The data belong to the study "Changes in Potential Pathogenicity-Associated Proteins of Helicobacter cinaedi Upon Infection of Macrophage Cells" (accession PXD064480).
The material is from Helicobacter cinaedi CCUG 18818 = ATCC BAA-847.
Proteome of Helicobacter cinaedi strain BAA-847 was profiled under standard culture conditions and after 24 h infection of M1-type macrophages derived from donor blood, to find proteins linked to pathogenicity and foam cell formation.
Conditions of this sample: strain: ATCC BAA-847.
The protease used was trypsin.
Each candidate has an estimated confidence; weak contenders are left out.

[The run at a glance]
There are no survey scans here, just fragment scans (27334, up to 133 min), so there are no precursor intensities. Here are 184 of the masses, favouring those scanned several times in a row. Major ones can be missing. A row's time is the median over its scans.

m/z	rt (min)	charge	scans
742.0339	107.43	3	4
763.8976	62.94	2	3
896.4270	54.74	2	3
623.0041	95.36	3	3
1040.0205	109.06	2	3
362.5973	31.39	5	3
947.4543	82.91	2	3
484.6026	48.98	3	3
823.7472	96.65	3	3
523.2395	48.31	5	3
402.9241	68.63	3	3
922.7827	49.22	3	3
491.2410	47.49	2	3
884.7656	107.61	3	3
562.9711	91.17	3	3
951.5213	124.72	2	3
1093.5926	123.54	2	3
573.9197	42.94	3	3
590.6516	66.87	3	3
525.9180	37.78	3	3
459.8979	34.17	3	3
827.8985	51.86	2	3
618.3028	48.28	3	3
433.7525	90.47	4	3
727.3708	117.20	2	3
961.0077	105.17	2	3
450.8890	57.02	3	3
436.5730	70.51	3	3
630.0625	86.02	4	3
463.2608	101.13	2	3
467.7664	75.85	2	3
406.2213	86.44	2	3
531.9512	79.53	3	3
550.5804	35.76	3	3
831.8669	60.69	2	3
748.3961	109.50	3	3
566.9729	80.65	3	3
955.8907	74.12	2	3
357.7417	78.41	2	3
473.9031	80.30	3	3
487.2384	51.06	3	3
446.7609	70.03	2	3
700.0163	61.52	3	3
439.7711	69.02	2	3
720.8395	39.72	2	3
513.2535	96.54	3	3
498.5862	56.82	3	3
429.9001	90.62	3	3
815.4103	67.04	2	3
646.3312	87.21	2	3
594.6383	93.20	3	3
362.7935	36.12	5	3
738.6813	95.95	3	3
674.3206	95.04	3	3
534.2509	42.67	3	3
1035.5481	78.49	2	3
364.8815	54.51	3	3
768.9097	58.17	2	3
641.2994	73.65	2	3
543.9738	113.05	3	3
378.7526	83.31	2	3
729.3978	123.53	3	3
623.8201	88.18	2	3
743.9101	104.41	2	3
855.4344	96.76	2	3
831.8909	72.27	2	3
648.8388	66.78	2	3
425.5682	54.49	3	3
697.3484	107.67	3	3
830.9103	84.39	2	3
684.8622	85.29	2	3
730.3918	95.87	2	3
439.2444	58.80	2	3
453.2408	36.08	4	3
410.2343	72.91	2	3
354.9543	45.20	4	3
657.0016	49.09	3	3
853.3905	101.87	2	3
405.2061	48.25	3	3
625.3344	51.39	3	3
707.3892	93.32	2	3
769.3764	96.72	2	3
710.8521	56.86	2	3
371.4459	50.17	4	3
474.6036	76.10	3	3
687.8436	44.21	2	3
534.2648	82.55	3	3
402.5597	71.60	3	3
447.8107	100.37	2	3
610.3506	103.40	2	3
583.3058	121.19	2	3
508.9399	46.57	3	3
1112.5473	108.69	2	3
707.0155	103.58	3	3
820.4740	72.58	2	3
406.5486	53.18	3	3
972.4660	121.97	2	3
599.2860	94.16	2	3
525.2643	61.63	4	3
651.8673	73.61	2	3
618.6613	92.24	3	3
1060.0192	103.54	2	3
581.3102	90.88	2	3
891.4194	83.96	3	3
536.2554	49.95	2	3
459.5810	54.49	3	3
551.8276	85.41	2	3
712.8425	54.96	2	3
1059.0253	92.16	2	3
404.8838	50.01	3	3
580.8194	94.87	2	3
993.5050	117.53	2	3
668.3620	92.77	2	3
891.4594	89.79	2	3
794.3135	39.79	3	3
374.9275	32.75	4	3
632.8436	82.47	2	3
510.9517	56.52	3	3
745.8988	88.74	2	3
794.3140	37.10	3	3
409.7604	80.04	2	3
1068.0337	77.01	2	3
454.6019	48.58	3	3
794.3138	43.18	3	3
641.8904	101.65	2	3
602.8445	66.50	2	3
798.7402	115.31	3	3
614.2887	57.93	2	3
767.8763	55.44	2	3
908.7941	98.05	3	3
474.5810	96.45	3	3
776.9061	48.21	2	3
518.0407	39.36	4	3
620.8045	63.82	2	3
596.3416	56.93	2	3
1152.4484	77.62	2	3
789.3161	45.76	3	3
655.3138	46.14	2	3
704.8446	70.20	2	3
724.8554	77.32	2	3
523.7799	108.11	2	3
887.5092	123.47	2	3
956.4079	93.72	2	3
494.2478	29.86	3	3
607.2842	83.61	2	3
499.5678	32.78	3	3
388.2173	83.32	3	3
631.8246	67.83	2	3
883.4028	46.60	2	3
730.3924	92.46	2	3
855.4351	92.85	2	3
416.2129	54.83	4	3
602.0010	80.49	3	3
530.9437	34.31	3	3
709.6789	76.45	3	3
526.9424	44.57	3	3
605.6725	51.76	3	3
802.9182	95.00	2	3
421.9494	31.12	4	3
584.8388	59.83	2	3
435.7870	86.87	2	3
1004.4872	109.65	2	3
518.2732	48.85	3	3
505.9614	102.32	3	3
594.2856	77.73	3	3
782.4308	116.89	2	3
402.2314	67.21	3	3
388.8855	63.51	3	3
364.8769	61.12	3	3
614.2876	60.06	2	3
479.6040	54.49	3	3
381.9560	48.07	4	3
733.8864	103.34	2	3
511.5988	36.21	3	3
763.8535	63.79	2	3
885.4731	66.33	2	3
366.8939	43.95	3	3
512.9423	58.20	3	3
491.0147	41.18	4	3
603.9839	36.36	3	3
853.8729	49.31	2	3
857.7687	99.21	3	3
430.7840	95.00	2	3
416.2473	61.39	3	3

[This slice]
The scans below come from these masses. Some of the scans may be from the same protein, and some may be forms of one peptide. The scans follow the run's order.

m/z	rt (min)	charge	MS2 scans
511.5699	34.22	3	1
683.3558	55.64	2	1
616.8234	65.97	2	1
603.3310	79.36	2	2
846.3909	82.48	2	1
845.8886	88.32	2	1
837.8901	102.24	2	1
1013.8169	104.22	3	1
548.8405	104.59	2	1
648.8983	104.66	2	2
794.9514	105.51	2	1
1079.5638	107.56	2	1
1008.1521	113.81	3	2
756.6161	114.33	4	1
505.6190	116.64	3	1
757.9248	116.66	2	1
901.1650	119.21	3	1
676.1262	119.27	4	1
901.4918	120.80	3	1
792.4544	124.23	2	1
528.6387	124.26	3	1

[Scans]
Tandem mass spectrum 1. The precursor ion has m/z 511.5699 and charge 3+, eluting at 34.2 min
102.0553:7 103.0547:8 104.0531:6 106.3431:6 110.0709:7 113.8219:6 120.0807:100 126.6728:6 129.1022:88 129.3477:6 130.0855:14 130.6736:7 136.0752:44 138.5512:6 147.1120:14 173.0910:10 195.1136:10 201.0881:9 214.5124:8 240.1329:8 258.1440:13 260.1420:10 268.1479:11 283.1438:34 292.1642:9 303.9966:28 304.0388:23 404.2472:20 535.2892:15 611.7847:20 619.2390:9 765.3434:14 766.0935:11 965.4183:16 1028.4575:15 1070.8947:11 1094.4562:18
Sequences that fit: {"FYKEAEDDMKEK": "very strong"}
Assignments:
147.11,y1+
404.25,y3+
535.29,y4+
268.15,y4++
765.34,y6+
965.42,y8+
1094.46,y9+
611.78,y10++
129.10,y1-H2O+
130.09,y1-NH3+
258.14,y2-H2O+
283.14,a2+
173.09,internal EA-CO
201.09,internal EA
260.14,internal MK
292.16,internal YK
102.06,imm E
104.05,imm M
120.08,imm F
136.08,imm Y

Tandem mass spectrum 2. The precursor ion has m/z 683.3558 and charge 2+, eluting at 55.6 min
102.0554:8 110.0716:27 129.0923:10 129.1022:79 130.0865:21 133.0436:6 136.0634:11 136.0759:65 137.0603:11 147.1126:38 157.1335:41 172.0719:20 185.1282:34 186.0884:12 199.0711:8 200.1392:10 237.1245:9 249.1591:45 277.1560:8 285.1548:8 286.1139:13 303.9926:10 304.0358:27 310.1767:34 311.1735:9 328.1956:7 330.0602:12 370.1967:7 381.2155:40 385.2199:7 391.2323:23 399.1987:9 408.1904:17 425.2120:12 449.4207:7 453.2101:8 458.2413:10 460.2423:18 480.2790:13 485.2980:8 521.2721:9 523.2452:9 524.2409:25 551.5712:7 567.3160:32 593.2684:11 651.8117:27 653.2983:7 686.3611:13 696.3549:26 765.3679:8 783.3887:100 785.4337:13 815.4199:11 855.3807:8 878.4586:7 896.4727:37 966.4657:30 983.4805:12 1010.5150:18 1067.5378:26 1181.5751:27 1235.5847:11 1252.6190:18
Sequences that fit: {"IANGNLSESVAYK": "very strong"}
Assignments:
147.11,y1+
310.18,y2+
381.22,y3+
480.28,y4+
567.32,y5+
696.35,y6+
783.39,y7+
896.47,y8+
1010.52,y9+
1067.54,y10+
1181.58,y11+
1252.62,y12+
185.13,b2+
129.10,y1-H2O+
130.09,y1-NH3+
878.46,y8-H2O+
1235.58,y12-NH3+
453.21,b5-NH3+
157.13,a2+
172.07,internal NG
186.09,internal AN
285.15,internal GNL
286.11,internal NGN
399.20,internal NGNL
102.06,imm E
136.08,imm Y

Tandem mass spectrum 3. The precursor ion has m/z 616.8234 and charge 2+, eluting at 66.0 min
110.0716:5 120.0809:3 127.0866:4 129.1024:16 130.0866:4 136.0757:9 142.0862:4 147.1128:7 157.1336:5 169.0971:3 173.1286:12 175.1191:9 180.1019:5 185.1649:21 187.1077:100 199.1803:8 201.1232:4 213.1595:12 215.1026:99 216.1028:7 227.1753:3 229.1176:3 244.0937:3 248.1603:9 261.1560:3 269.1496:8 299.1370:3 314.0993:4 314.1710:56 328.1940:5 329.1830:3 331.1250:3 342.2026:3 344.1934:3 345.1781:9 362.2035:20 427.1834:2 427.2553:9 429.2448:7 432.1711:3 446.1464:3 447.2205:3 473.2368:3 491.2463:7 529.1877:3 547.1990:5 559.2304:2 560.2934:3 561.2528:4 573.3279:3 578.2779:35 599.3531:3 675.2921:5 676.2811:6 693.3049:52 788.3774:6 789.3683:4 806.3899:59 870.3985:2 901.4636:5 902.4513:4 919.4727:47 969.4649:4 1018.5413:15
Sequences that fit: {"DVVLIDSENTK": "very strong"}
Assignments:
147.11,y1+
248.16,y2+
362.20,y3+
491.25,y4+
578.28,y5+
693.30,y6+
806.39,y7+
919.47,y8+
1018.54,y9+
215.10,b2+
314.17,b3+
427.26,b4+
129.10,y1-H2O+
130.09,y1-NH3+
344.19,y3-H2O+
345.18,y3-NH3+
473.24,y4-H2O+
561.25,y5-NH3+
675.29,y6-H2O+
676.28,y6-NH3+
788.38,y7-H2O+
789.37,y7-NH3+
901.46,y8-H2O+
902.45,y8-NH3+
187.11,a2+
185.16,internal VL-CO
199.18,internal LI-CO
201.12,internal ID-CO
213.16,internal VL
227.18,internal LI
229.12,internal ID
244.09,internal EN
331.13,internal SEN
342.20,internal LID
432.17,internal SENT

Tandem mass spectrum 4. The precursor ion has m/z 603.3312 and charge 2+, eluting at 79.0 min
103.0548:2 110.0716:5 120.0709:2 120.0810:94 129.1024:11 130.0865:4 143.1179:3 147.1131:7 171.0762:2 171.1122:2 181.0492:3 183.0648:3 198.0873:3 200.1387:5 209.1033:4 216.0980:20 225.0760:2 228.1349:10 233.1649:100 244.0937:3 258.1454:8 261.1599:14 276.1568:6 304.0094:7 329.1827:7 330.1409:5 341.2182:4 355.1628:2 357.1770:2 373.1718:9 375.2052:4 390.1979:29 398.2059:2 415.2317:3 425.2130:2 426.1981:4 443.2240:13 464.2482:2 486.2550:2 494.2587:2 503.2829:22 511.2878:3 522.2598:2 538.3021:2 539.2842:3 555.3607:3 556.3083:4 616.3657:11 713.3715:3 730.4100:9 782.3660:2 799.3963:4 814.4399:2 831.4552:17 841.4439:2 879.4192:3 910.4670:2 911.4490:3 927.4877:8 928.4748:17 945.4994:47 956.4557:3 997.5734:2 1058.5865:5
Sequences that fit: {"FINTNLLNEK": "very strong"}
Assignments:
147.11,y1+
276.16,y2+
390.20,y3+
503.28,y4+
616.37,y5+
730.41,y6+
831.46,y7+
945.50,y8+
1058.59,y9+
261.16,b2+
375.21,b3+
129.10,y1-H2O+
130.09,y1-NH3+
258.15,y2-H2O+
373.17,y3-NH3+
486.26,y4-NH3+
814.44,y7-NH3+
927.49,y8-H2O+
928.47,y8-NH3+
464.25,y8-H2O++
233.16,a2+
198.09,internal NT-H2O
200.14,internal IN-CO
216.10,internal NT
228.13,internal IN
244.09,internal NE
329.18,internal INT
330.14,internal NTN
341.22,internal NLL
357.18,internal LNE
443.22,internal INTN
120.08,imm F

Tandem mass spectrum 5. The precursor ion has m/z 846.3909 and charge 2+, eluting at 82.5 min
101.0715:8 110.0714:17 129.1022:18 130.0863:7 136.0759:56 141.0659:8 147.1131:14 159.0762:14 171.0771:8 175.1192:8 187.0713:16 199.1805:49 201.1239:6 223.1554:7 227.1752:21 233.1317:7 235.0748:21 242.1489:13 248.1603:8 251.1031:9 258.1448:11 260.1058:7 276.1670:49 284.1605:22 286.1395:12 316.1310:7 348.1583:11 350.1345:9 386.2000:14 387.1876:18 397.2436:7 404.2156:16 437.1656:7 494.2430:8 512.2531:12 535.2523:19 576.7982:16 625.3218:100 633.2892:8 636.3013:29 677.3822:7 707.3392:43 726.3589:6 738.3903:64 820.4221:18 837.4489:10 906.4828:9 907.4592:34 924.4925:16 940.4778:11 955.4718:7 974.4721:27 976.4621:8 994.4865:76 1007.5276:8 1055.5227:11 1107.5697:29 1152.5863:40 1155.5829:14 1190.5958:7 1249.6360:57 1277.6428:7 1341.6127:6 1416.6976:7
Sequences that fit: {"GEYSM[Oxidation]LSSIATMQEK at M+1": "very strong"}
Assignments:
147.11,y1+
404.22,y3+
535.25,y4+
636.30,y5+
707.34,y6+
820.42,y7+
907.46,y8+
994.49,y9+
1107.57,y10+
187.07,b2+
350.13,b3+
437.17,b4+
129.10,y1-H2O+
130.09,y1-NH3+
258.14,y2-H2O+
386.20,y3-H2O+
387.19,y3-NH3+
1277.64,y12-CH4SO+
633.29,b6-CH4SO+
159.08,a2+
348.16,internal SM[Oxidation]L
101.07,imm Q
136.08,imm Y

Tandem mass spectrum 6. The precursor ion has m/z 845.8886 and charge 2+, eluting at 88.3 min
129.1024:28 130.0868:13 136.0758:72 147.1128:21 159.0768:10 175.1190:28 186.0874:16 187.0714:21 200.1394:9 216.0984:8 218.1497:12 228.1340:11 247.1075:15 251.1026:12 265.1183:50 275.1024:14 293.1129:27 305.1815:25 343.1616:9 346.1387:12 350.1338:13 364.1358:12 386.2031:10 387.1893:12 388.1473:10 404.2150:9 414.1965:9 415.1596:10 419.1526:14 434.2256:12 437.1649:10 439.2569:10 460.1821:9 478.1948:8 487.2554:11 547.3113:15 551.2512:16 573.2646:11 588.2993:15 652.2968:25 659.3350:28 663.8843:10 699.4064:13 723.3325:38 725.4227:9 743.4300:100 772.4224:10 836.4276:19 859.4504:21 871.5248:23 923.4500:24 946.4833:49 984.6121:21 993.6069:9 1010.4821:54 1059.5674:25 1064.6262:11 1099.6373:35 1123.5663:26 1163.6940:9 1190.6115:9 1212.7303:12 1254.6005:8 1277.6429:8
Sequences that fit: {"GEYSMLSSIATM[Oxidation]QEK": "very strong"}
Assignments:
147.11,y1+
404.22,y3+
551.25,y4+
652.30,y5+
723.33,y6+
836.43,y7+
923.45,y8+
1010.48,y9+
1123.57,y10+
1254.60,y11+
187.07,b2+
350.13,b3+
437.16,b4+
129.10,y1-H2O+
130.09,y1-NH3+
386.20,y3-H2O+
387.19,y3-NH3+
588.30,y5-CH4SO+
659.34,y6-CH4SO+
772.42,y7-CH4SO+
859.45,y8-CH4SO+
946.48,y9-CH4SO+
1059.57,y10-CH4SO+
1190.61,y11-CH4SO+
1277.64,y12-CH4SO+
419.15,b4-H2O+
159.08,a2+
136.08,imm Y

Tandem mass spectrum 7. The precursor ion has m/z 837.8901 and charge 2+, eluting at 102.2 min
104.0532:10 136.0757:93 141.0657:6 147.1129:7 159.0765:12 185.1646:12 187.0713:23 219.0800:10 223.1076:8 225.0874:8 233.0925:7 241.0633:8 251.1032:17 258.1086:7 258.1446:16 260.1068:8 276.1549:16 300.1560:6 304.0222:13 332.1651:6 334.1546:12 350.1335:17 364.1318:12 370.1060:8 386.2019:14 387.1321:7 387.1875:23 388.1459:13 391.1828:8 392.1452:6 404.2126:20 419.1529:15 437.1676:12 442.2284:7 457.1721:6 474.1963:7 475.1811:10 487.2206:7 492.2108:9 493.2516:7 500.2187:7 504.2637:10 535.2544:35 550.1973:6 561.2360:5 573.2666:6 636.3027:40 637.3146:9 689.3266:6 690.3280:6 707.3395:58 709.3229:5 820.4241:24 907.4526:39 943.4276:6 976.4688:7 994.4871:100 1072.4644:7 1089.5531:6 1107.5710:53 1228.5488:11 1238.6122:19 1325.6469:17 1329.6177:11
Against scan 6, the neutral mass is about 16.00 Da lighter. Shared peaks include that scan's b2+, b3+, b4+, y1+ and y3+. Moved by the same mass: that scan's y4+ to 535.25, y5+ to 636.30, y6+ to 707.34, y7+ to 820.42, y8+ to 907.45.
Sequences that fit: {"GEYSMLSSIATMQEK": "very strong"}
Assignments:
147.11,y1+
276.15,y2+
404.21,y3+
535.25,y4+
636.30,y5+
707.34,y6+
820.42,y7+
907.45,y8+
994.49,y9+
1107.57,y10+
1238.61,y11+
1325.65,y12+
187.07,b2+
350.13,b3+
437.17,b4+
258.14,y2-H2O+
386.20,y3-H2O+
387.19,y3-NH3+
689.33,y6-H2O+
976.47,y9-H2O+
1089.55,y10-H2O+
419.15,b4-H2O+
550.20,b5-H2O+
159.08,a2+
219.08,internal SM
223.11,internal YS-CO
233.09,internal YS-H2O
251.10,internal YS
258.11,internal QE
260.11,internal MQ
332.17,internal SML
104.05,imm M
136.08,imm Y
Looks chimeric with: LVQAFNAATMHTGVEAYTDNFGR (3+, m/z 838.40): y4+ 493.25, y6+ 709.32, y8+ 943.43, y9+ 1072.46

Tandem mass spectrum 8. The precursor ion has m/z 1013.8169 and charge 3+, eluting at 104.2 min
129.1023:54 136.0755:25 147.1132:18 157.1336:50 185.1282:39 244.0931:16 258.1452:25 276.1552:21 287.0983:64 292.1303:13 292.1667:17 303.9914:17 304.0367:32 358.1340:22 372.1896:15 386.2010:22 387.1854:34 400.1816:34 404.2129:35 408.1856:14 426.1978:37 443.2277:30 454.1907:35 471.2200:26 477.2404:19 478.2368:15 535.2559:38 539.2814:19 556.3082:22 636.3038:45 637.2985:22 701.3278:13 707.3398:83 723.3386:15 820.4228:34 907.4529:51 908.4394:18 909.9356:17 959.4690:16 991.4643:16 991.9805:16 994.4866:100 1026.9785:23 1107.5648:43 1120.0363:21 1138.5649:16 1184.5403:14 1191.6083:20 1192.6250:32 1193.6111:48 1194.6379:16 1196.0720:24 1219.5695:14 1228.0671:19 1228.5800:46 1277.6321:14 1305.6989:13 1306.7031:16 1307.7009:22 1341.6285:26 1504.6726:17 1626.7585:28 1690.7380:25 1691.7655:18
Sequences that fit: {"IAN[Deamidated]GNLSESVAYKGEYSM[Oxidation]LSSIATMQEK at M+1": "moderate", "IANGN[Deamidated]LSESVAYKGEYSM[Oxidation]LSSIATMQEK at M+1": "very weak"}
Assignments (best match):
147.11,y1+
276.16,y2+
404.21,y3+
535.26,y4+
636.30,y5+
707.34,y6+
820.42,y7+
907.45,y8+
994.49,y9+
1107.56,y10+
1341.63,y12+
1690.74,y15+
909.94,y16++
991.46,y17++
1026.98,y18++
1120.04,y20++
1184.54,y21++
1228.07,y22++
185.13,b2+
471.22,b5+
129.10,y1-H2O+
258.15,y2-H2O+
386.20,y3-H2O+
387.19,y3-NH3+
1277.63,y12-CH4SO+
1626.76,y15-CH4SO+
959.47,y17-CH4SO++
1196.07,y22-CH4SO++
1219.57,y22-NH3++
454.19,b5-NH3+
157.13,a2+
443.23,a5+
244.09,internal AN[Deamidated]G
287.10,internal N[Deamidated]GN
292.17,internal YK
358.13,internal AN[Deamidated]GN
372.19,internal GNLS
400.18,internal N[Deamidated]GNL
136.08,imm Y

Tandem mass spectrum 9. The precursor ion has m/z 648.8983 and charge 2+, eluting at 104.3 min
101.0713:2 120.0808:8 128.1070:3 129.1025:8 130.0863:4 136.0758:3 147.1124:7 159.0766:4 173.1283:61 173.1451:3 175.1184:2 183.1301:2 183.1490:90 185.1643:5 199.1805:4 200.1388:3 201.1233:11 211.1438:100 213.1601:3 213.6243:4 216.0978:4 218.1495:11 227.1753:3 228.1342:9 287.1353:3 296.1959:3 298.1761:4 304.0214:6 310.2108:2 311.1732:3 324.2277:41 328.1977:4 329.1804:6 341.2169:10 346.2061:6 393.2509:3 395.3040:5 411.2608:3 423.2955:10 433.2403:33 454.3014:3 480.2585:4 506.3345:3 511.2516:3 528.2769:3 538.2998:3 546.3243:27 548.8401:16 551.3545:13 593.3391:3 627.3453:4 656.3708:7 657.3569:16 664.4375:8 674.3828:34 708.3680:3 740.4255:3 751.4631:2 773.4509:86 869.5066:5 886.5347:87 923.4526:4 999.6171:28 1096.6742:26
Sequences that fit: {"SIPLIVQISQAK": "very strong"}
Assignments:
147.11,y1+
218.15,y2+
346.21,y3+
433.24,y4+
546.32,y5+
674.38,y6+
773.45,y7+
886.53,y8+
999.62,y9+
1096.67,y10+
548.84,y10++
201.12,b2+
298.18,b3+
411.26,b4+
129.10,y1-H2O+
130.09,y1-NH3+
200.14,y2-H2O+
328.20,y3-H2O+
329.18,y3-NH3+
656.37,y6-H2O+
657.36,y6-NH3+
869.51,y8-NH3+
393.25,b4-H2O+
506.33,b5-H2O+
173.13,a2+
183.15,internal IP-CO
185.16,internal IV-CO
199.18,internal LI-CO
211.14,internal IP
213.16,internal IV
216.10,internal SQ
227.18,internal LI
228.13,internal VQ
287.14,internal SQA
324.23,internal IPL
341.22,internal IVQ
423.30,internal PLIV
454.30,internal LIVQ
551.35,internal PLIVQ
664.44,internal PLIVQI
101.07,imm Q
Looks chimeric with: LFNAHNTILSQDIFASR (3+, m/z 649.67): y1+ 175.12, y4+ 480.26, y5+ 593.34, y6+ 708.37, y8+ 923.45

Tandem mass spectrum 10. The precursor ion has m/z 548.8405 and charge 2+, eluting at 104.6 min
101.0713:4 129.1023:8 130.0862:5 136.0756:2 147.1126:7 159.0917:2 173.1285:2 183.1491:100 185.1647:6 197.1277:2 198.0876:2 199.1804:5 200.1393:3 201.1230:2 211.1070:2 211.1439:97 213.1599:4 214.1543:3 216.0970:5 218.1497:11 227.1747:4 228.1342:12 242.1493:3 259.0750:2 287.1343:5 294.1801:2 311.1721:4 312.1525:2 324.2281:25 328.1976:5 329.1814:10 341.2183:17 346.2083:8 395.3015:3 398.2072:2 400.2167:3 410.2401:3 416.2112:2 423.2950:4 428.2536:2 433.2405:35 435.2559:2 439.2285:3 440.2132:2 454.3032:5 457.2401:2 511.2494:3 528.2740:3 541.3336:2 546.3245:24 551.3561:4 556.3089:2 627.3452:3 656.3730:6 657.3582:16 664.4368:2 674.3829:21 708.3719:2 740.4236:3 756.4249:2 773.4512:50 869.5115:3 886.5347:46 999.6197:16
Relative to scan 9, this peptide measures about 200.12 Da lighter. The peaks in common include that scan's y2+, y3+, y4+, y5+, y6+, y7+, y8+ and y9+. Shifted by that mass: scan 9's b4+ to 211.14 (b2+ here).
Sequences that fit: {"PLIVQISQAK": "very strong"}
Assignments:
147.11,y1+
218.15,y2+
346.21,y3+
433.24,y4+
546.32,y5+
674.38,y6+
773.45,y7+
886.53,y8+
999.62,y9+
211.14,b2+
324.23,b3+
423.30,b4+
551.36,b5+
664.44,b6+
129.10,y1-H2O+
130.09,y1-NH3+
200.14,y2-H2O+
201.12,y2-NH3+
328.20,y3-H2O+
329.18,y3-NH3+
416.21,y4-NH3+
656.37,y6-H2O+
657.36,y6-NH3+
756.42,y7-NH3+
869.51,y8-NH3+
435.26,y8-NH3++
183.15,a2+
395.30,a4+
185.16,internal IV-CO
198.09,internal SQ-H2O
199.18,internal LI-CO
213.16,internal IV
214.15,internal QI-CO
216.10,internal SQ
227.17,internal LI
228.13,internal VQ
242.15,internal QI
287.13,internal SQA
341.22,internal IVQ
400.22,internal ISQA
428.25,internal VQIS
454.30,internal LIVQ
457.24,internal QISQ
101.07,imm Q

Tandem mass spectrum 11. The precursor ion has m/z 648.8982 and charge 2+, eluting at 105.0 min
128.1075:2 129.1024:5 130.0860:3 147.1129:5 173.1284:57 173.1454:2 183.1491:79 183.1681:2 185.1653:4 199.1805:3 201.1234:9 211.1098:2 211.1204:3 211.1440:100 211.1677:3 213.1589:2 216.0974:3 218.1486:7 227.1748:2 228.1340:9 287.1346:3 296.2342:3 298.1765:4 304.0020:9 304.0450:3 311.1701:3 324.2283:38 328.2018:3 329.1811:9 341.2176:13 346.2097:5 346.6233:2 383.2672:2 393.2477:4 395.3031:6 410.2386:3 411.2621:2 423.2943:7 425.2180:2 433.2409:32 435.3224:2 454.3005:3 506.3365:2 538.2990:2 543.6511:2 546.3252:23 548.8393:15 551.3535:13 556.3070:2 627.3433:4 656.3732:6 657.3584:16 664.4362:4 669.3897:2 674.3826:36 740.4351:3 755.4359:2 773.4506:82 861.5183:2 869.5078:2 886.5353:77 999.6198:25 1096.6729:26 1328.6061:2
Same precursor as scan 9. Shared peaks include scan 9's y4+, y5+, y6+, y7+, y8+, y9+, y10+ and y10++.
Sequences that fit: {"SIPLIVQISQAK": "very strong"}
Assignments:
147.11,y1+
218.15,y2+
346.21,y3+
433.24,y4+
546.33,y5+
674.38,y6+
773.45,y7+
886.54,y8+
999.62,y9+
1096.67,y10+
548.84,y10++
201.12,b2+
298.18,b3+
411.26,b4+
129.10,y1-H2O+
130.09,y1-NH3+
329.18,y3-NH3+
656.37,y6-H2O+
657.36,y6-NH3+
755.44,y7-H2O+
869.51,y8-NH3+
393.25,b4-H2O+
506.34,b5-H2O+
173.13,a2+
383.27,a4+
183.15,internal IP-CO
185.17,internal IV-CO
199.18,internal LI-CO
211.14,internal IP
213.16,internal IV
216.10,internal SQ
227.17,internal LI
228.13,internal VQ
287.13,internal SQA
324.23,internal IPL
341.22,internal IVQ
423.29,internal PLIV
454.30,internal LIVQ
551.35,internal PLIVQ
664.44,internal PLIVQI

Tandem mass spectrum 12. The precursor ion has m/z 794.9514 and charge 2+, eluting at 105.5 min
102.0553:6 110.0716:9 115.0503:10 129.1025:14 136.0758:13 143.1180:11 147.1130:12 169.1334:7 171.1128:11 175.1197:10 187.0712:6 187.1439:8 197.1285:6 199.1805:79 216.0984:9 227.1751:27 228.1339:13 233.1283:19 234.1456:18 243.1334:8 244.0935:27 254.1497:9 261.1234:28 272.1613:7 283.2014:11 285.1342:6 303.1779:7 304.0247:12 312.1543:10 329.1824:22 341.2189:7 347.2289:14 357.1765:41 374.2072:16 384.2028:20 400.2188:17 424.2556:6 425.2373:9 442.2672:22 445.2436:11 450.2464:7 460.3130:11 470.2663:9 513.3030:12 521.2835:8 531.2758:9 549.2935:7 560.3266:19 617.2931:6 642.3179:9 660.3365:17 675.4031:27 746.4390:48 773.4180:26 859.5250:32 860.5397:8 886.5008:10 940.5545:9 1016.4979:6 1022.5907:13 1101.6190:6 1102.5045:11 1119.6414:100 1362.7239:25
Sequences that fit: {"LLGGEPYIASQIISK": "very strong"}
Assignments:
147.11,y1+
234.15,y2+
347.23,y3+
460.31,y4+
675.40,y6+
746.44,y7+
859.53,y8+
1022.59,y9+
1119.64,y10+
560.33,y10++
1362.72,y13+
227.18,b2+
341.22,b4+
470.27,b5+
129.10,y1-H2O+
1101.62,y10-H2O+
199.18,a2+
442.27,a5+
115.05,internal GG
143.12,internal LG-CO
171.11,internal LG
187.07,internal GE
216.10,internal SQ
228.13,internal LGG
233.13,internal PY-CO
244.09,internal GGE
254.15,internal IAS-H2O
261.12,internal PY
272.16,internal IAS
329.18,internal SQI
357.18,internal LGGE
374.21,internal PYI
400.22,internal IASQ
445.24,internal PYIA
660.34,internal PYIASQ
102.06,imm E
136.08,imm Y

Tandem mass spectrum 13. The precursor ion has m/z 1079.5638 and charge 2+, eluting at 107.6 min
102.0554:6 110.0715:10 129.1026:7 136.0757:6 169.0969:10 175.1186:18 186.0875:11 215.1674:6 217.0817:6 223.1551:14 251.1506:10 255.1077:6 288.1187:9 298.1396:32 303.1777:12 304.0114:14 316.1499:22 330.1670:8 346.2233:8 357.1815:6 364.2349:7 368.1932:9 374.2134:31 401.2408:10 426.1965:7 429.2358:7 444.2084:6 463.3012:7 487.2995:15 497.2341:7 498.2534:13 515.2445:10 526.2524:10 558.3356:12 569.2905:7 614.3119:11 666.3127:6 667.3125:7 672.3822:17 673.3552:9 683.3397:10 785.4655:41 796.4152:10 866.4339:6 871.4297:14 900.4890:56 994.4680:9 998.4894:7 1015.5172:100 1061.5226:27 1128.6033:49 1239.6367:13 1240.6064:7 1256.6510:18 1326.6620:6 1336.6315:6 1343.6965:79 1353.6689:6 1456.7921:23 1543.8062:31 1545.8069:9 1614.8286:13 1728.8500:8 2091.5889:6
Sequences that fit: {"VSEINASLSQIN[Deamidated]DINALAQR at M+1": "strong"}
Assignments:
175.12,y1+
303.18,y2+
374.21,y3+
487.30,y4+
558.34,y5+
672.38,y6+
785.47,y7+
900.49,y8+
1015.52,y9+
1128.60,y10+
1256.65,y11+
1343.70,y12+
1456.79,y13+
1543.81,y14+
1614.83,y15+
316.15,b3+
429.24,b4+
614.31,b6+
357.18,y3-NH3+
998.49,y9-NH3+
1326.66,y12-NH3+
169.10,b2-H2O+
298.14,b3-H2O+
526.25,b5-NH3+
683.34,b7-H2O+
796.42,b8-H2O+
1239.64,b12-H2O+
1240.61,b12-NH3+
401.24,a4+
186.09,internal NA
217.08,internal SE
330.17,internal SEI
444.21,internal SEIN
102.06,imm E

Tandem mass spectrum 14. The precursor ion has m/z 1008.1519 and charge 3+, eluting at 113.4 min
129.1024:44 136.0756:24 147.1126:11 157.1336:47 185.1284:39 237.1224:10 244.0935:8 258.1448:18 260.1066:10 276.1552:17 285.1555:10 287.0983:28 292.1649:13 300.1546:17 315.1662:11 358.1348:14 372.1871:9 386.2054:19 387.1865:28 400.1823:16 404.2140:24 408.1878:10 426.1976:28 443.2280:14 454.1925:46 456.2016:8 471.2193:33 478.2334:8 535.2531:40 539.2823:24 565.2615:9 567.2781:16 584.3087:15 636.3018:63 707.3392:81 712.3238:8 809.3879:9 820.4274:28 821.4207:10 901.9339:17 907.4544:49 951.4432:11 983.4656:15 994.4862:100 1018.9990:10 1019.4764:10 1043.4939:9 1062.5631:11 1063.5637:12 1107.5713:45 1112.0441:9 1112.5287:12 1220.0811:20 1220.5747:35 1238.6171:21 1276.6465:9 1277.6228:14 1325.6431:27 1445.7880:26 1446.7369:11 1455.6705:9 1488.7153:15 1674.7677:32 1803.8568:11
Compared with scan 7, this peptide measures about 1347.67 Da heavier. The peaks in common include that scan's y5+, y6+, y7+, y8+, y9+, y10+, y11+ and y12+.
Sequences that fit: {"IAN[Deamidated]GNLSESVAYKGEYSMLSSIATMQEK": "very strong"}
Assignments:
147.11,y1+
276.16,y2+
404.21,y3+
535.25,y4+
636.30,y5+
707.34,y6+
820.43,y7+
907.45,y8+
994.49,y9+
1107.57,y10+
1238.62,y11+
1325.64,y12+
1488.72,y13+
809.39,y14++
1674.77,y15+
901.93,y16++
983.47,y17++
1019.00,y18++
1112.04,y20++
1220.08,y22++
185.13,b2+
300.15,b3+
471.22,b5+
584.31,b6+
1220.57,b12+
129.10,y1-H2O+
258.14,y2-H2O+
386.21,y3-H2O+
387.19,y3-NH3+
454.19,b5-NH3+
567.28,b6-NH3+
157.13,a2+
443.23,a5+
244.09,internal AN[Deamidated]G
260.11,internal MQ
285.16,internal GNL
287.10,internal N[Deamidated]GN
292.16,internal YK
315.17,internal NLS
358.13,internal AN[Deamidated]GN
372.19,internal GNLS
400.18,internal N[Deamidated]GNL
136.08,imm Y

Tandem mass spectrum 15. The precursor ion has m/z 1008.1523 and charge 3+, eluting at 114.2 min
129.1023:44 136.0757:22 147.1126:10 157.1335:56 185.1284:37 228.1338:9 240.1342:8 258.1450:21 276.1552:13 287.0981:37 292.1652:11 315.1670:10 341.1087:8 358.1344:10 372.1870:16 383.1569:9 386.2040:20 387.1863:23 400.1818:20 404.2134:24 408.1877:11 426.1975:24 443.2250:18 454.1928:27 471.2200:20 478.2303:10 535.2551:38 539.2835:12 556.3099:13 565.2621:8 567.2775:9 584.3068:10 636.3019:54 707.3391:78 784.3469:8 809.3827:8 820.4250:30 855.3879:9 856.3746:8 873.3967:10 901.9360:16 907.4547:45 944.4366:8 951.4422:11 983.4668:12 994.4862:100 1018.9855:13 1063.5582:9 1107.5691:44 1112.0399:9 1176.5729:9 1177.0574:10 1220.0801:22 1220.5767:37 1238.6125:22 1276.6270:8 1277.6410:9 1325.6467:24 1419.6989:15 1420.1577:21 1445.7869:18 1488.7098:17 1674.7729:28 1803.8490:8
Same precursor as scan 14. The peaks in common include scan 14's y13+, y14++, y15+, y16++, y17++, y18++, y20++ and y22++.
Sequences that fit: {"IAN[Deamidated]GNLSESVAYKGEYSMLSSIATMQEK": "strong"}
Assignments:
147.11,y1+
276.16,y2+
404.21,y3+
535.26,y4+
636.30,y5+
707.34,y6+
820.43,y7+
907.45,y8+
994.49,y9+
1107.57,y10+
1238.61,y11+
1325.65,y12+
1488.71,y13+
809.38,y14++
1674.77,y15+
901.94,y16++
983.47,y17++
1018.99,y18++
1112.04,y20++
1220.08,y22++
1276.63,y23++
185.13,b2+
471.22,b5+
584.31,b6+
1220.58,b12+
129.10,y1-H2O+
258.15,y2-H2O+
386.20,y3-H2O+
387.19,y3-NH3+
454.19,b5-NH3+
567.28,b6-NH3+
157.13,a2+
443.23,a5+
556.31,a6+
228.13,internal NL
287.10,internal N[Deamidated]GN
292.17,internal YK
315.17,internal NLS
358.13,internal AN[Deamidated]GN
372.19,internal GNLS
400.18,internal N[Deamidated]GNL
478.23,internal YKGE
136.08,imm Y

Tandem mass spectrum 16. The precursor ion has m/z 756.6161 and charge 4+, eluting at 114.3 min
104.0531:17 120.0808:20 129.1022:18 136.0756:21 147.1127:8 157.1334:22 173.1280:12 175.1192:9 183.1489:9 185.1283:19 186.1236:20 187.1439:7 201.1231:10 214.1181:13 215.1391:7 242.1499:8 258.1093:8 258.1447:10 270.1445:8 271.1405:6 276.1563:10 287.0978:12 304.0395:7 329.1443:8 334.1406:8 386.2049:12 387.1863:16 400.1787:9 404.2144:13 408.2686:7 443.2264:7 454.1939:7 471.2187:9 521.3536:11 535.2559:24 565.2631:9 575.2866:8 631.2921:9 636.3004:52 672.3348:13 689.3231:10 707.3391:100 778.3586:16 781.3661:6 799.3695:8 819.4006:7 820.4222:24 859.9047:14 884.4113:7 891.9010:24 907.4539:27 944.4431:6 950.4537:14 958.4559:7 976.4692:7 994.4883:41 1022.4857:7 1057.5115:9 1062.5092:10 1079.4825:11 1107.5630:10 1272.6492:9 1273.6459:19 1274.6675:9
Sequences that fit: {"IAN[Deamidated]GNLSESVAYKGEYSMLSSIATMQEK at M+1": "moderate", "IANGN[Deamidated]LSESVAYKGEYSMLSSIATMQEK at M+1": "very weak"}
Assignments (best match):
147.11,y1+
276.16,y2+
404.21,y3+
535.26,y4+
636.30,y5+
707.34,y6+
820.42,y7+
907.45,y8+
994.49,y9+
1107.56,y10+
185.13,b2+
471.22,b5+
1057.51,b11+
129.10,y1-H2O+
258.14,y2-H2O+
386.20,y3-H2O+
387.19,y3-NH3+
689.32,y6-H2O+
976.47,y9-H2O+
454.19,b5-NH3+
884.41,b17-NH3++
157.13,a2+
443.23,a5+
173.13,internal LS-CO
186.12,internal KG
201.12,internal LS
258.11,internal QE
287.10,internal N[Deamidated]GN
104.05,imm M
136.08,imm Y

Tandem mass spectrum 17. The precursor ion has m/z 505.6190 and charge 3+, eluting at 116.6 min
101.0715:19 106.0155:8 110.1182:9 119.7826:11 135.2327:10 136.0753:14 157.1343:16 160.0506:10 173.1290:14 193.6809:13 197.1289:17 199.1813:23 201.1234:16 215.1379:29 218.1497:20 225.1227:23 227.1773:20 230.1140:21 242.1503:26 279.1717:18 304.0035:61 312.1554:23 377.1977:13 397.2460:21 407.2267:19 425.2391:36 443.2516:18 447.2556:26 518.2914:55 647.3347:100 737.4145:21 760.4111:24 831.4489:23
Sequences that fit: {"ELSILQAIEATQAK": "very strong"}
Assignments:
218.15,y2+
447.26,y4+
518.29,y5+
647.33,y6+
760.41,y7+
831.45,y8+
443.25,b4+
201.12,y2-NH3+
407.23,y8-H2O++
225.12,b2-H2O+
312.16,b3-H2O+
425.24,b4-H2O+
737.41,b7-H2O+
215.14,a2+
230.11,internal TQ
242.15,internal LQ
101.07,imm Q

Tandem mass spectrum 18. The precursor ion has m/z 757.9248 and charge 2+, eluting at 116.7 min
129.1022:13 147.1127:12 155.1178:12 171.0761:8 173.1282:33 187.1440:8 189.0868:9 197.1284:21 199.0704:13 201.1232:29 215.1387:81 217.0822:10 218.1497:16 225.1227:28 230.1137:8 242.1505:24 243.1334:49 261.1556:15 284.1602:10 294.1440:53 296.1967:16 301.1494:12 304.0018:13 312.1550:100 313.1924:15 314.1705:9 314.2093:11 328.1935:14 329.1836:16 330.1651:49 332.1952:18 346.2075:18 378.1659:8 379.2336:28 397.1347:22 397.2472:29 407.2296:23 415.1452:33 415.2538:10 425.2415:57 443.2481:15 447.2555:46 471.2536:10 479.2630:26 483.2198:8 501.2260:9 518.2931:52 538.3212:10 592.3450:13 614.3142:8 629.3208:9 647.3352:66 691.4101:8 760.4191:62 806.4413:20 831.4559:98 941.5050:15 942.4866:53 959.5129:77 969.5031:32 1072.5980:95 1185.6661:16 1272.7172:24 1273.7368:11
Same neutral mass as scan 17, at another charge and at about the same time. Recurring here: that scan's b4+, y2+, y4+, y5+, y6+, y7+ and y8+.
Sequences that fit: {"ELSILQAIEATQAK": "very strong"}
Assignments:
147.11,y1+
218.15,y2+
346.21,y3+
447.26,y4+
518.29,y5+
647.34,y6+
760.42,y7+
831.46,y8+
959.51,y9+
1072.60,y10+
1272.72,y12+
243.13,b2+
330.17,b3+
443.25,b4+
129.10,y1-H2O+
201.12,y2-NH3+
329.18,y3-NH3+
629.32,y6-H2O+
407.23,y8-H2O++
941.51,y9-H2O+
942.49,y9-NH3+
471.25,y9-H2O++
225.12,b2-H2O+
312.16,b3-H2O+
425.24,b4-H2O+
538.32,b5-H2O+
215.14,a2+
415.25,a4+
230.11,internal TQ
242.15,internal LQ
296.20,internal LSI-H2O
301.15,internal ATQ
314.17,internal AIE
314.21,internal LSI

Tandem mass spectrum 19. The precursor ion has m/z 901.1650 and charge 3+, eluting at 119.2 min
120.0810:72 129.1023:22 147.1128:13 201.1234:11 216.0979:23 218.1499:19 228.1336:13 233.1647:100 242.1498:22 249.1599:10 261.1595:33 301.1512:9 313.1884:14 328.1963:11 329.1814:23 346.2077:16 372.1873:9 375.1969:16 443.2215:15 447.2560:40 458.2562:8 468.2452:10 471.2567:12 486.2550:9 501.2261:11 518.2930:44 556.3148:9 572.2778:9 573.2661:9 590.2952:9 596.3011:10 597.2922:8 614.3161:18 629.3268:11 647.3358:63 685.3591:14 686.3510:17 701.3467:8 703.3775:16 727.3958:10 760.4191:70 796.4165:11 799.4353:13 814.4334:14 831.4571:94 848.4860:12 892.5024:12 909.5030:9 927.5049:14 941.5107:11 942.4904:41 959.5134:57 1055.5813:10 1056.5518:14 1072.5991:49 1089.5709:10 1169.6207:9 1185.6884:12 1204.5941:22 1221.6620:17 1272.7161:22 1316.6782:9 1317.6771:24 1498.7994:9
Compared with scan 17, the neutral mass is about 1186.64 Da heavier. Recurring here: that scan's y2+, y4+, y5+, y6+, y7+ and y8+.
Sequences that fit: {"FINTNLLNEKELSILQAIEATQAK": "very strong"}
Assignments:
147.11,y1+
218.15,y2+
346.21,y3+
447.26,y4+
518.29,y5+
647.34,y6+
760.42,y7+
831.46,y8+
959.51,y9+
1072.60,y10+
1185.69,y11+
1272.72,y12+
261.16,b2+
590.30,b5+
703.38,b6+
1316.68,b11+
129.10,y1-H2O+
201.12,y2-NH3+
328.20,y3-H2O+
329.18,y3-NH3+
629.33,y6-H2O+
814.43,y8-NH3+
941.51,y9-H2O+
942.49,y9-NH3+
471.26,y9-H2O++
1055.58,y10-NH3+
572.28,b5-H2O+
573.27,b5-NH3+
686.35,b6-NH3+
799.44,b7-NH3+
1169.62,b10-H2O+
1498.80,b13-H2O+
927.50,b16-NH3++
233.16,a2+
216.10,internal NT
228.13,internal IN
242.15,internal LQ
301.15,internal ATQ
313.19,internal LQA
372.19,internal NEK
443.22,internal INTN
120.08,imm F

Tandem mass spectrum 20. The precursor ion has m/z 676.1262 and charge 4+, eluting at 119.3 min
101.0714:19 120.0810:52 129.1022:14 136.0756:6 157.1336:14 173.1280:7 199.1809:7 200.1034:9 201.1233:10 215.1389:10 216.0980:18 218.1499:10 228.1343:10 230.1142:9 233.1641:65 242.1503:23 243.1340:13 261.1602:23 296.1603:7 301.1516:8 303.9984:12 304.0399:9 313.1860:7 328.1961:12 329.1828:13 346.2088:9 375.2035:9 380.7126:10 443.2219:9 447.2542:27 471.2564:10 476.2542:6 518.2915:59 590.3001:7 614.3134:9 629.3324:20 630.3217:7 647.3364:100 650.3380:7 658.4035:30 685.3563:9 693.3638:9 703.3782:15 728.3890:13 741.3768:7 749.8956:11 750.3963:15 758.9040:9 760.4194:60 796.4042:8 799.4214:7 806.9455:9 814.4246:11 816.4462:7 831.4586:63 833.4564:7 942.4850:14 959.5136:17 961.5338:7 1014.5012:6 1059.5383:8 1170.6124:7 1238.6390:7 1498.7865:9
The same neutral mass as scan 19, at another charge and at about the same time. The peaks in common include scan 19's y2+, y3+, y4+, y5+, y6+, y7+, y8+ and y9+.
Sequences that fit: {"FINTNLLNEKELSILQAIEATQAK": "very strong"}
Assignments:
218.15,y2+
346.21,y3+
447.25,y4+
518.29,y5+
647.34,y6+
760.42,y7+
380.71,y7++
831.46,y8+
959.51,y9+
261.16,b2+
375.20,b3+
476.25,b4+
590.30,b5+
703.38,b6+
1059.54,b9+
758.90,b13++
129.10,y1-H2O+
201.12,y2-NH3+
328.20,y3-H2O+
329.18,y3-NH3+
629.33,y6-H2O+
814.42,y8-NH3+
942.49,y9-NH3+
471.26,y9-H2O++
1170.61,b10-NH3+
650.34,b11-NH3++
1498.79,b13-H2O+
749.90,b13-H2O++
750.40,b13-NH3++
233.16,a2+
200.10,internal QA
215.14,internal EL-CO
216.10,internal NT
228.13,internal IN
230.11,internal TQ
242.15,internal LQ
243.13,internal EL
301.15,internal ATQ
313.19,internal LQA
443.22,internal INTN
101.07,imm Q
120.08,imm F

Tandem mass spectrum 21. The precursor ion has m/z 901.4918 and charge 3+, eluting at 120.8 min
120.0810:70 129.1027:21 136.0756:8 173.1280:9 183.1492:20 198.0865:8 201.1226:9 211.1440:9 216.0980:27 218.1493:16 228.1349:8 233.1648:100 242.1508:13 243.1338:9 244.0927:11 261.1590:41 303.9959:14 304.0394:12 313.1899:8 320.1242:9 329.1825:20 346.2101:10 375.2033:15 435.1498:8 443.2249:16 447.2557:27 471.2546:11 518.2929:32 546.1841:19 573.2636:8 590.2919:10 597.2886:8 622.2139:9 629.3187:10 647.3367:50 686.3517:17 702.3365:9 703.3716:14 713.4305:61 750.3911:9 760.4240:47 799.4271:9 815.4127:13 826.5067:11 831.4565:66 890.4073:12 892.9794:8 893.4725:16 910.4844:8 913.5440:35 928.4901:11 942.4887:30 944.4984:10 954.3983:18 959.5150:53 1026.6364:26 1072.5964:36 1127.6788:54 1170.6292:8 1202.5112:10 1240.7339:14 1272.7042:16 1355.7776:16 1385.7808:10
Compared with scan 20, the neutral mass is about 0.98 Da heavier. Recurring here: that scan's y2+, y3+, y4+, y5+, y6+, y7+, y8+ and y9+.
Sequences that fit: {"FINTNLLN[Deamidated]EKELSILQAIEATQAK": "strong"}
Assignments:
218.15,y2+
346.21,y3+
447.26,y4+
518.29,y5+
647.34,y6+
760.42,y7+
831.46,y8+
959.52,y9+
1072.60,y10+
1272.70,y12+
1385.78,y13+
261.16,b2+
375.20,b3+
590.29,b5+
703.37,b6+
129.10,y1-H2O+
201.12,y2-NH3+
329.18,y3-NH3+
629.32,y6-H2O+
942.49,y9-NH3+
471.25,y9-H2O++
573.26,b5-NH3+
686.35,b6-NH3+
799.43,b7-NH3+
750.39,b13-H2O++
233.16,a2+
198.09,internal NT-H2O
216.10,internal NT
228.13,internal IN
242.15,internal LQ
243.13,internal EL
443.22,internal INTN
120.08,imm F

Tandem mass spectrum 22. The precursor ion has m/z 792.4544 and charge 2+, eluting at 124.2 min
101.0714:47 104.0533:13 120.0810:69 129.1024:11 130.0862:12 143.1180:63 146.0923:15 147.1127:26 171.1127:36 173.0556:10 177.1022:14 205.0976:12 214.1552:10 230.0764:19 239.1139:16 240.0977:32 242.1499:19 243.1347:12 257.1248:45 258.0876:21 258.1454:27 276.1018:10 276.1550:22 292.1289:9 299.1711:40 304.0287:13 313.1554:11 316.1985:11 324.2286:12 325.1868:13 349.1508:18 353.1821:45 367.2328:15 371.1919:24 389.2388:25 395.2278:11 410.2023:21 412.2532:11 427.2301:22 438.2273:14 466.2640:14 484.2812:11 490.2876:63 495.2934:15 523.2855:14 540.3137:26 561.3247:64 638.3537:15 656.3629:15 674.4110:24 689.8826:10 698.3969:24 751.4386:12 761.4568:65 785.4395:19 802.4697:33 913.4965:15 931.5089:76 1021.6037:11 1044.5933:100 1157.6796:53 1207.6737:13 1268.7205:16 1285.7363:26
Sequences that fit: {"GLQQLLEQIATLEK": "very strong"}
Assignments:
147.11,y1+
276.16,y2+
389.24,y3+
490.29,y4+
561.32,y5+
674.41,y6+
802.47,y7+
931.51,y8+
1044.59,y9+
1157.68,y10+
1285.74,y11+
171.11,b2+
299.17,b3+
427.23,b4+
540.31,b5+
129.10,y1-H2O+
130.09,y1-NH3+
258.15,y2-H2O+
785.44,y7-NH3+
913.50,y8-H2O+
1268.72,y11-NH3+
698.40,y12-H2O++
410.20,b4-NH3+
523.29,b5-NH3+
143.12,a2+
214.16,internal LQ-CO
242.15,internal LQ
243.13,internal LE
257.12,internal QQ
353.18,internal LEQ-H2O
371.19,internal LEQ
101.07,imm Q

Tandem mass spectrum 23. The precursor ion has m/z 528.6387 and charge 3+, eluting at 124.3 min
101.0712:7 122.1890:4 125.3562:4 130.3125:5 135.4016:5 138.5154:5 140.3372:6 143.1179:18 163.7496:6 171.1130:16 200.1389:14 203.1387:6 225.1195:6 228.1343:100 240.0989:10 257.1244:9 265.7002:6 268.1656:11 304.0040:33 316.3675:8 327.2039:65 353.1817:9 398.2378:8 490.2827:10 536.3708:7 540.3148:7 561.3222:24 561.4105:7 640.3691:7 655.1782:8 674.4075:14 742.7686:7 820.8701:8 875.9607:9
Same neutral mass as scan 22, in a different charge state and at about the same time. Recurring here: scan 22's b2+, b5+, y4+, y5+ and y6+.
Sequences that fit: {"GLQQLLEQIATLEK": "strong"}
Assignments:
490.28,y4+
561.32,y5+
674.41,y6+
171.11,b2+
540.31,b5+
143.12,a2+
101.07,imm Q

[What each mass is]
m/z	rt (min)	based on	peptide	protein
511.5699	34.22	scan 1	FYKEAEDDMKEK	Methyl-accepting chemotaxis protein (A0AAI8MKM9)
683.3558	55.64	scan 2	IANGNLSESVAYK	Methyl-accepting chemotaxis protein (A0AAI8MKM9)
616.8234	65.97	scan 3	DVVLIDSENTK	Methyl-accepting chemotaxis protein (A0AAI8MKM9)
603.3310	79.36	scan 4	FINTNLLNEK	Methyl-accepting chemotaxis protein (A0AAI8MKM9)
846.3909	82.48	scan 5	GEYSM[Oxidation]LSSIATMQEK at M+1	Methyl-accepting chemotaxis protein (A0AAI8MKM9)
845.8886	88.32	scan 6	GEYSMLSSIATM[Oxidation]QEK	Methyl-accepting chemotaxis protein (A0AAI8MKM9)
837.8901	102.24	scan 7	GEYSMLSSIATMQEK	Methyl-accepting chemotaxis protein (A0AAI8MKM9)
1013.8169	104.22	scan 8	IAN[Deamidated]GNLSESVAYKGEYSM[Oxidation]LSSIATMQEK at M+1 (uncertain)	Methyl-accepting chemotaxis protein (A0AAI8MKM9)
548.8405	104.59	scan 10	PLIVQISQAK	Methyl-accepting chemotaxis protein (A0AAI8MKM9)
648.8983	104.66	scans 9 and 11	SIPLIVQISQAK	Methyl-accepting chemotaxis protein (A0AAI8MKM9)
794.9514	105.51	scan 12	LLGGEPYIASQIISK	Methyl-accepting chemotaxis protein (A0AAI8MKM9)
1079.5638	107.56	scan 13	VSEINASLSQIN[Deamidated]DINALAQR at M+1	Methyl-accepting chemotaxis protein (A0AAI8MKM9)
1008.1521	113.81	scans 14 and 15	IAN[Deamidated]GNLSESVAYKGEYSMLSSIATMQEK	Methyl-accepting chemotaxis protein (A0AAI8MKM9)
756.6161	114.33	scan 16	IAN[Deamidated]GNLSESVAYKGEYSMLSSIATMQEK at M+1 (uncertain)	Methyl-accepting chemotaxis protein (A0AAI8MKM9)
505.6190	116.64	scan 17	ELSILQAIEATQAK	Methyl-accepting chemotaxis protein (A0AAI8MKM9)
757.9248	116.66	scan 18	ELSILQAIEATQAK	Methyl-accepting chemotaxis protein (A0AAI8MKM9)
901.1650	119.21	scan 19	FINTNLLNEKELSILQAIEATQAK	Methyl-accepting chemotaxis protein (A0AAI8MKM9)
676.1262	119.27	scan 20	FINTNLLNEKELSILQAIEATQAK	Methyl-accepting chemotaxis protein (A0AAI8MKM9)
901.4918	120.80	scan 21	FINTNLLN[Deamidated]EKELSILQAIEATQAK	Methyl-accepting chemotaxis protein (A0AAI8MKM9)
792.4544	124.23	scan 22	GLQQLLEQIATLEK	Methyl-accepting chemotaxis protein (A0AAI8MKM9)
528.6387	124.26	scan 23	GLQQLLEQIATLEK	Methyl-accepting chemotaxis protein (A0AAI8MKM9)

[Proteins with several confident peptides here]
- Scans 1, 2, 3, 4, 5, 6, 7, 8, 9, 10, 11, 12, 13, 14, 15, 16, 17, 18, 19, 20, 21, 22 and 23: 13 peptides of Methyl-accepting chemotaxis protein (HCBAA847_0051, A0AAI8MKM9). These scans cover residues 42-61, 79-151 and 231-273 of its 556 residues.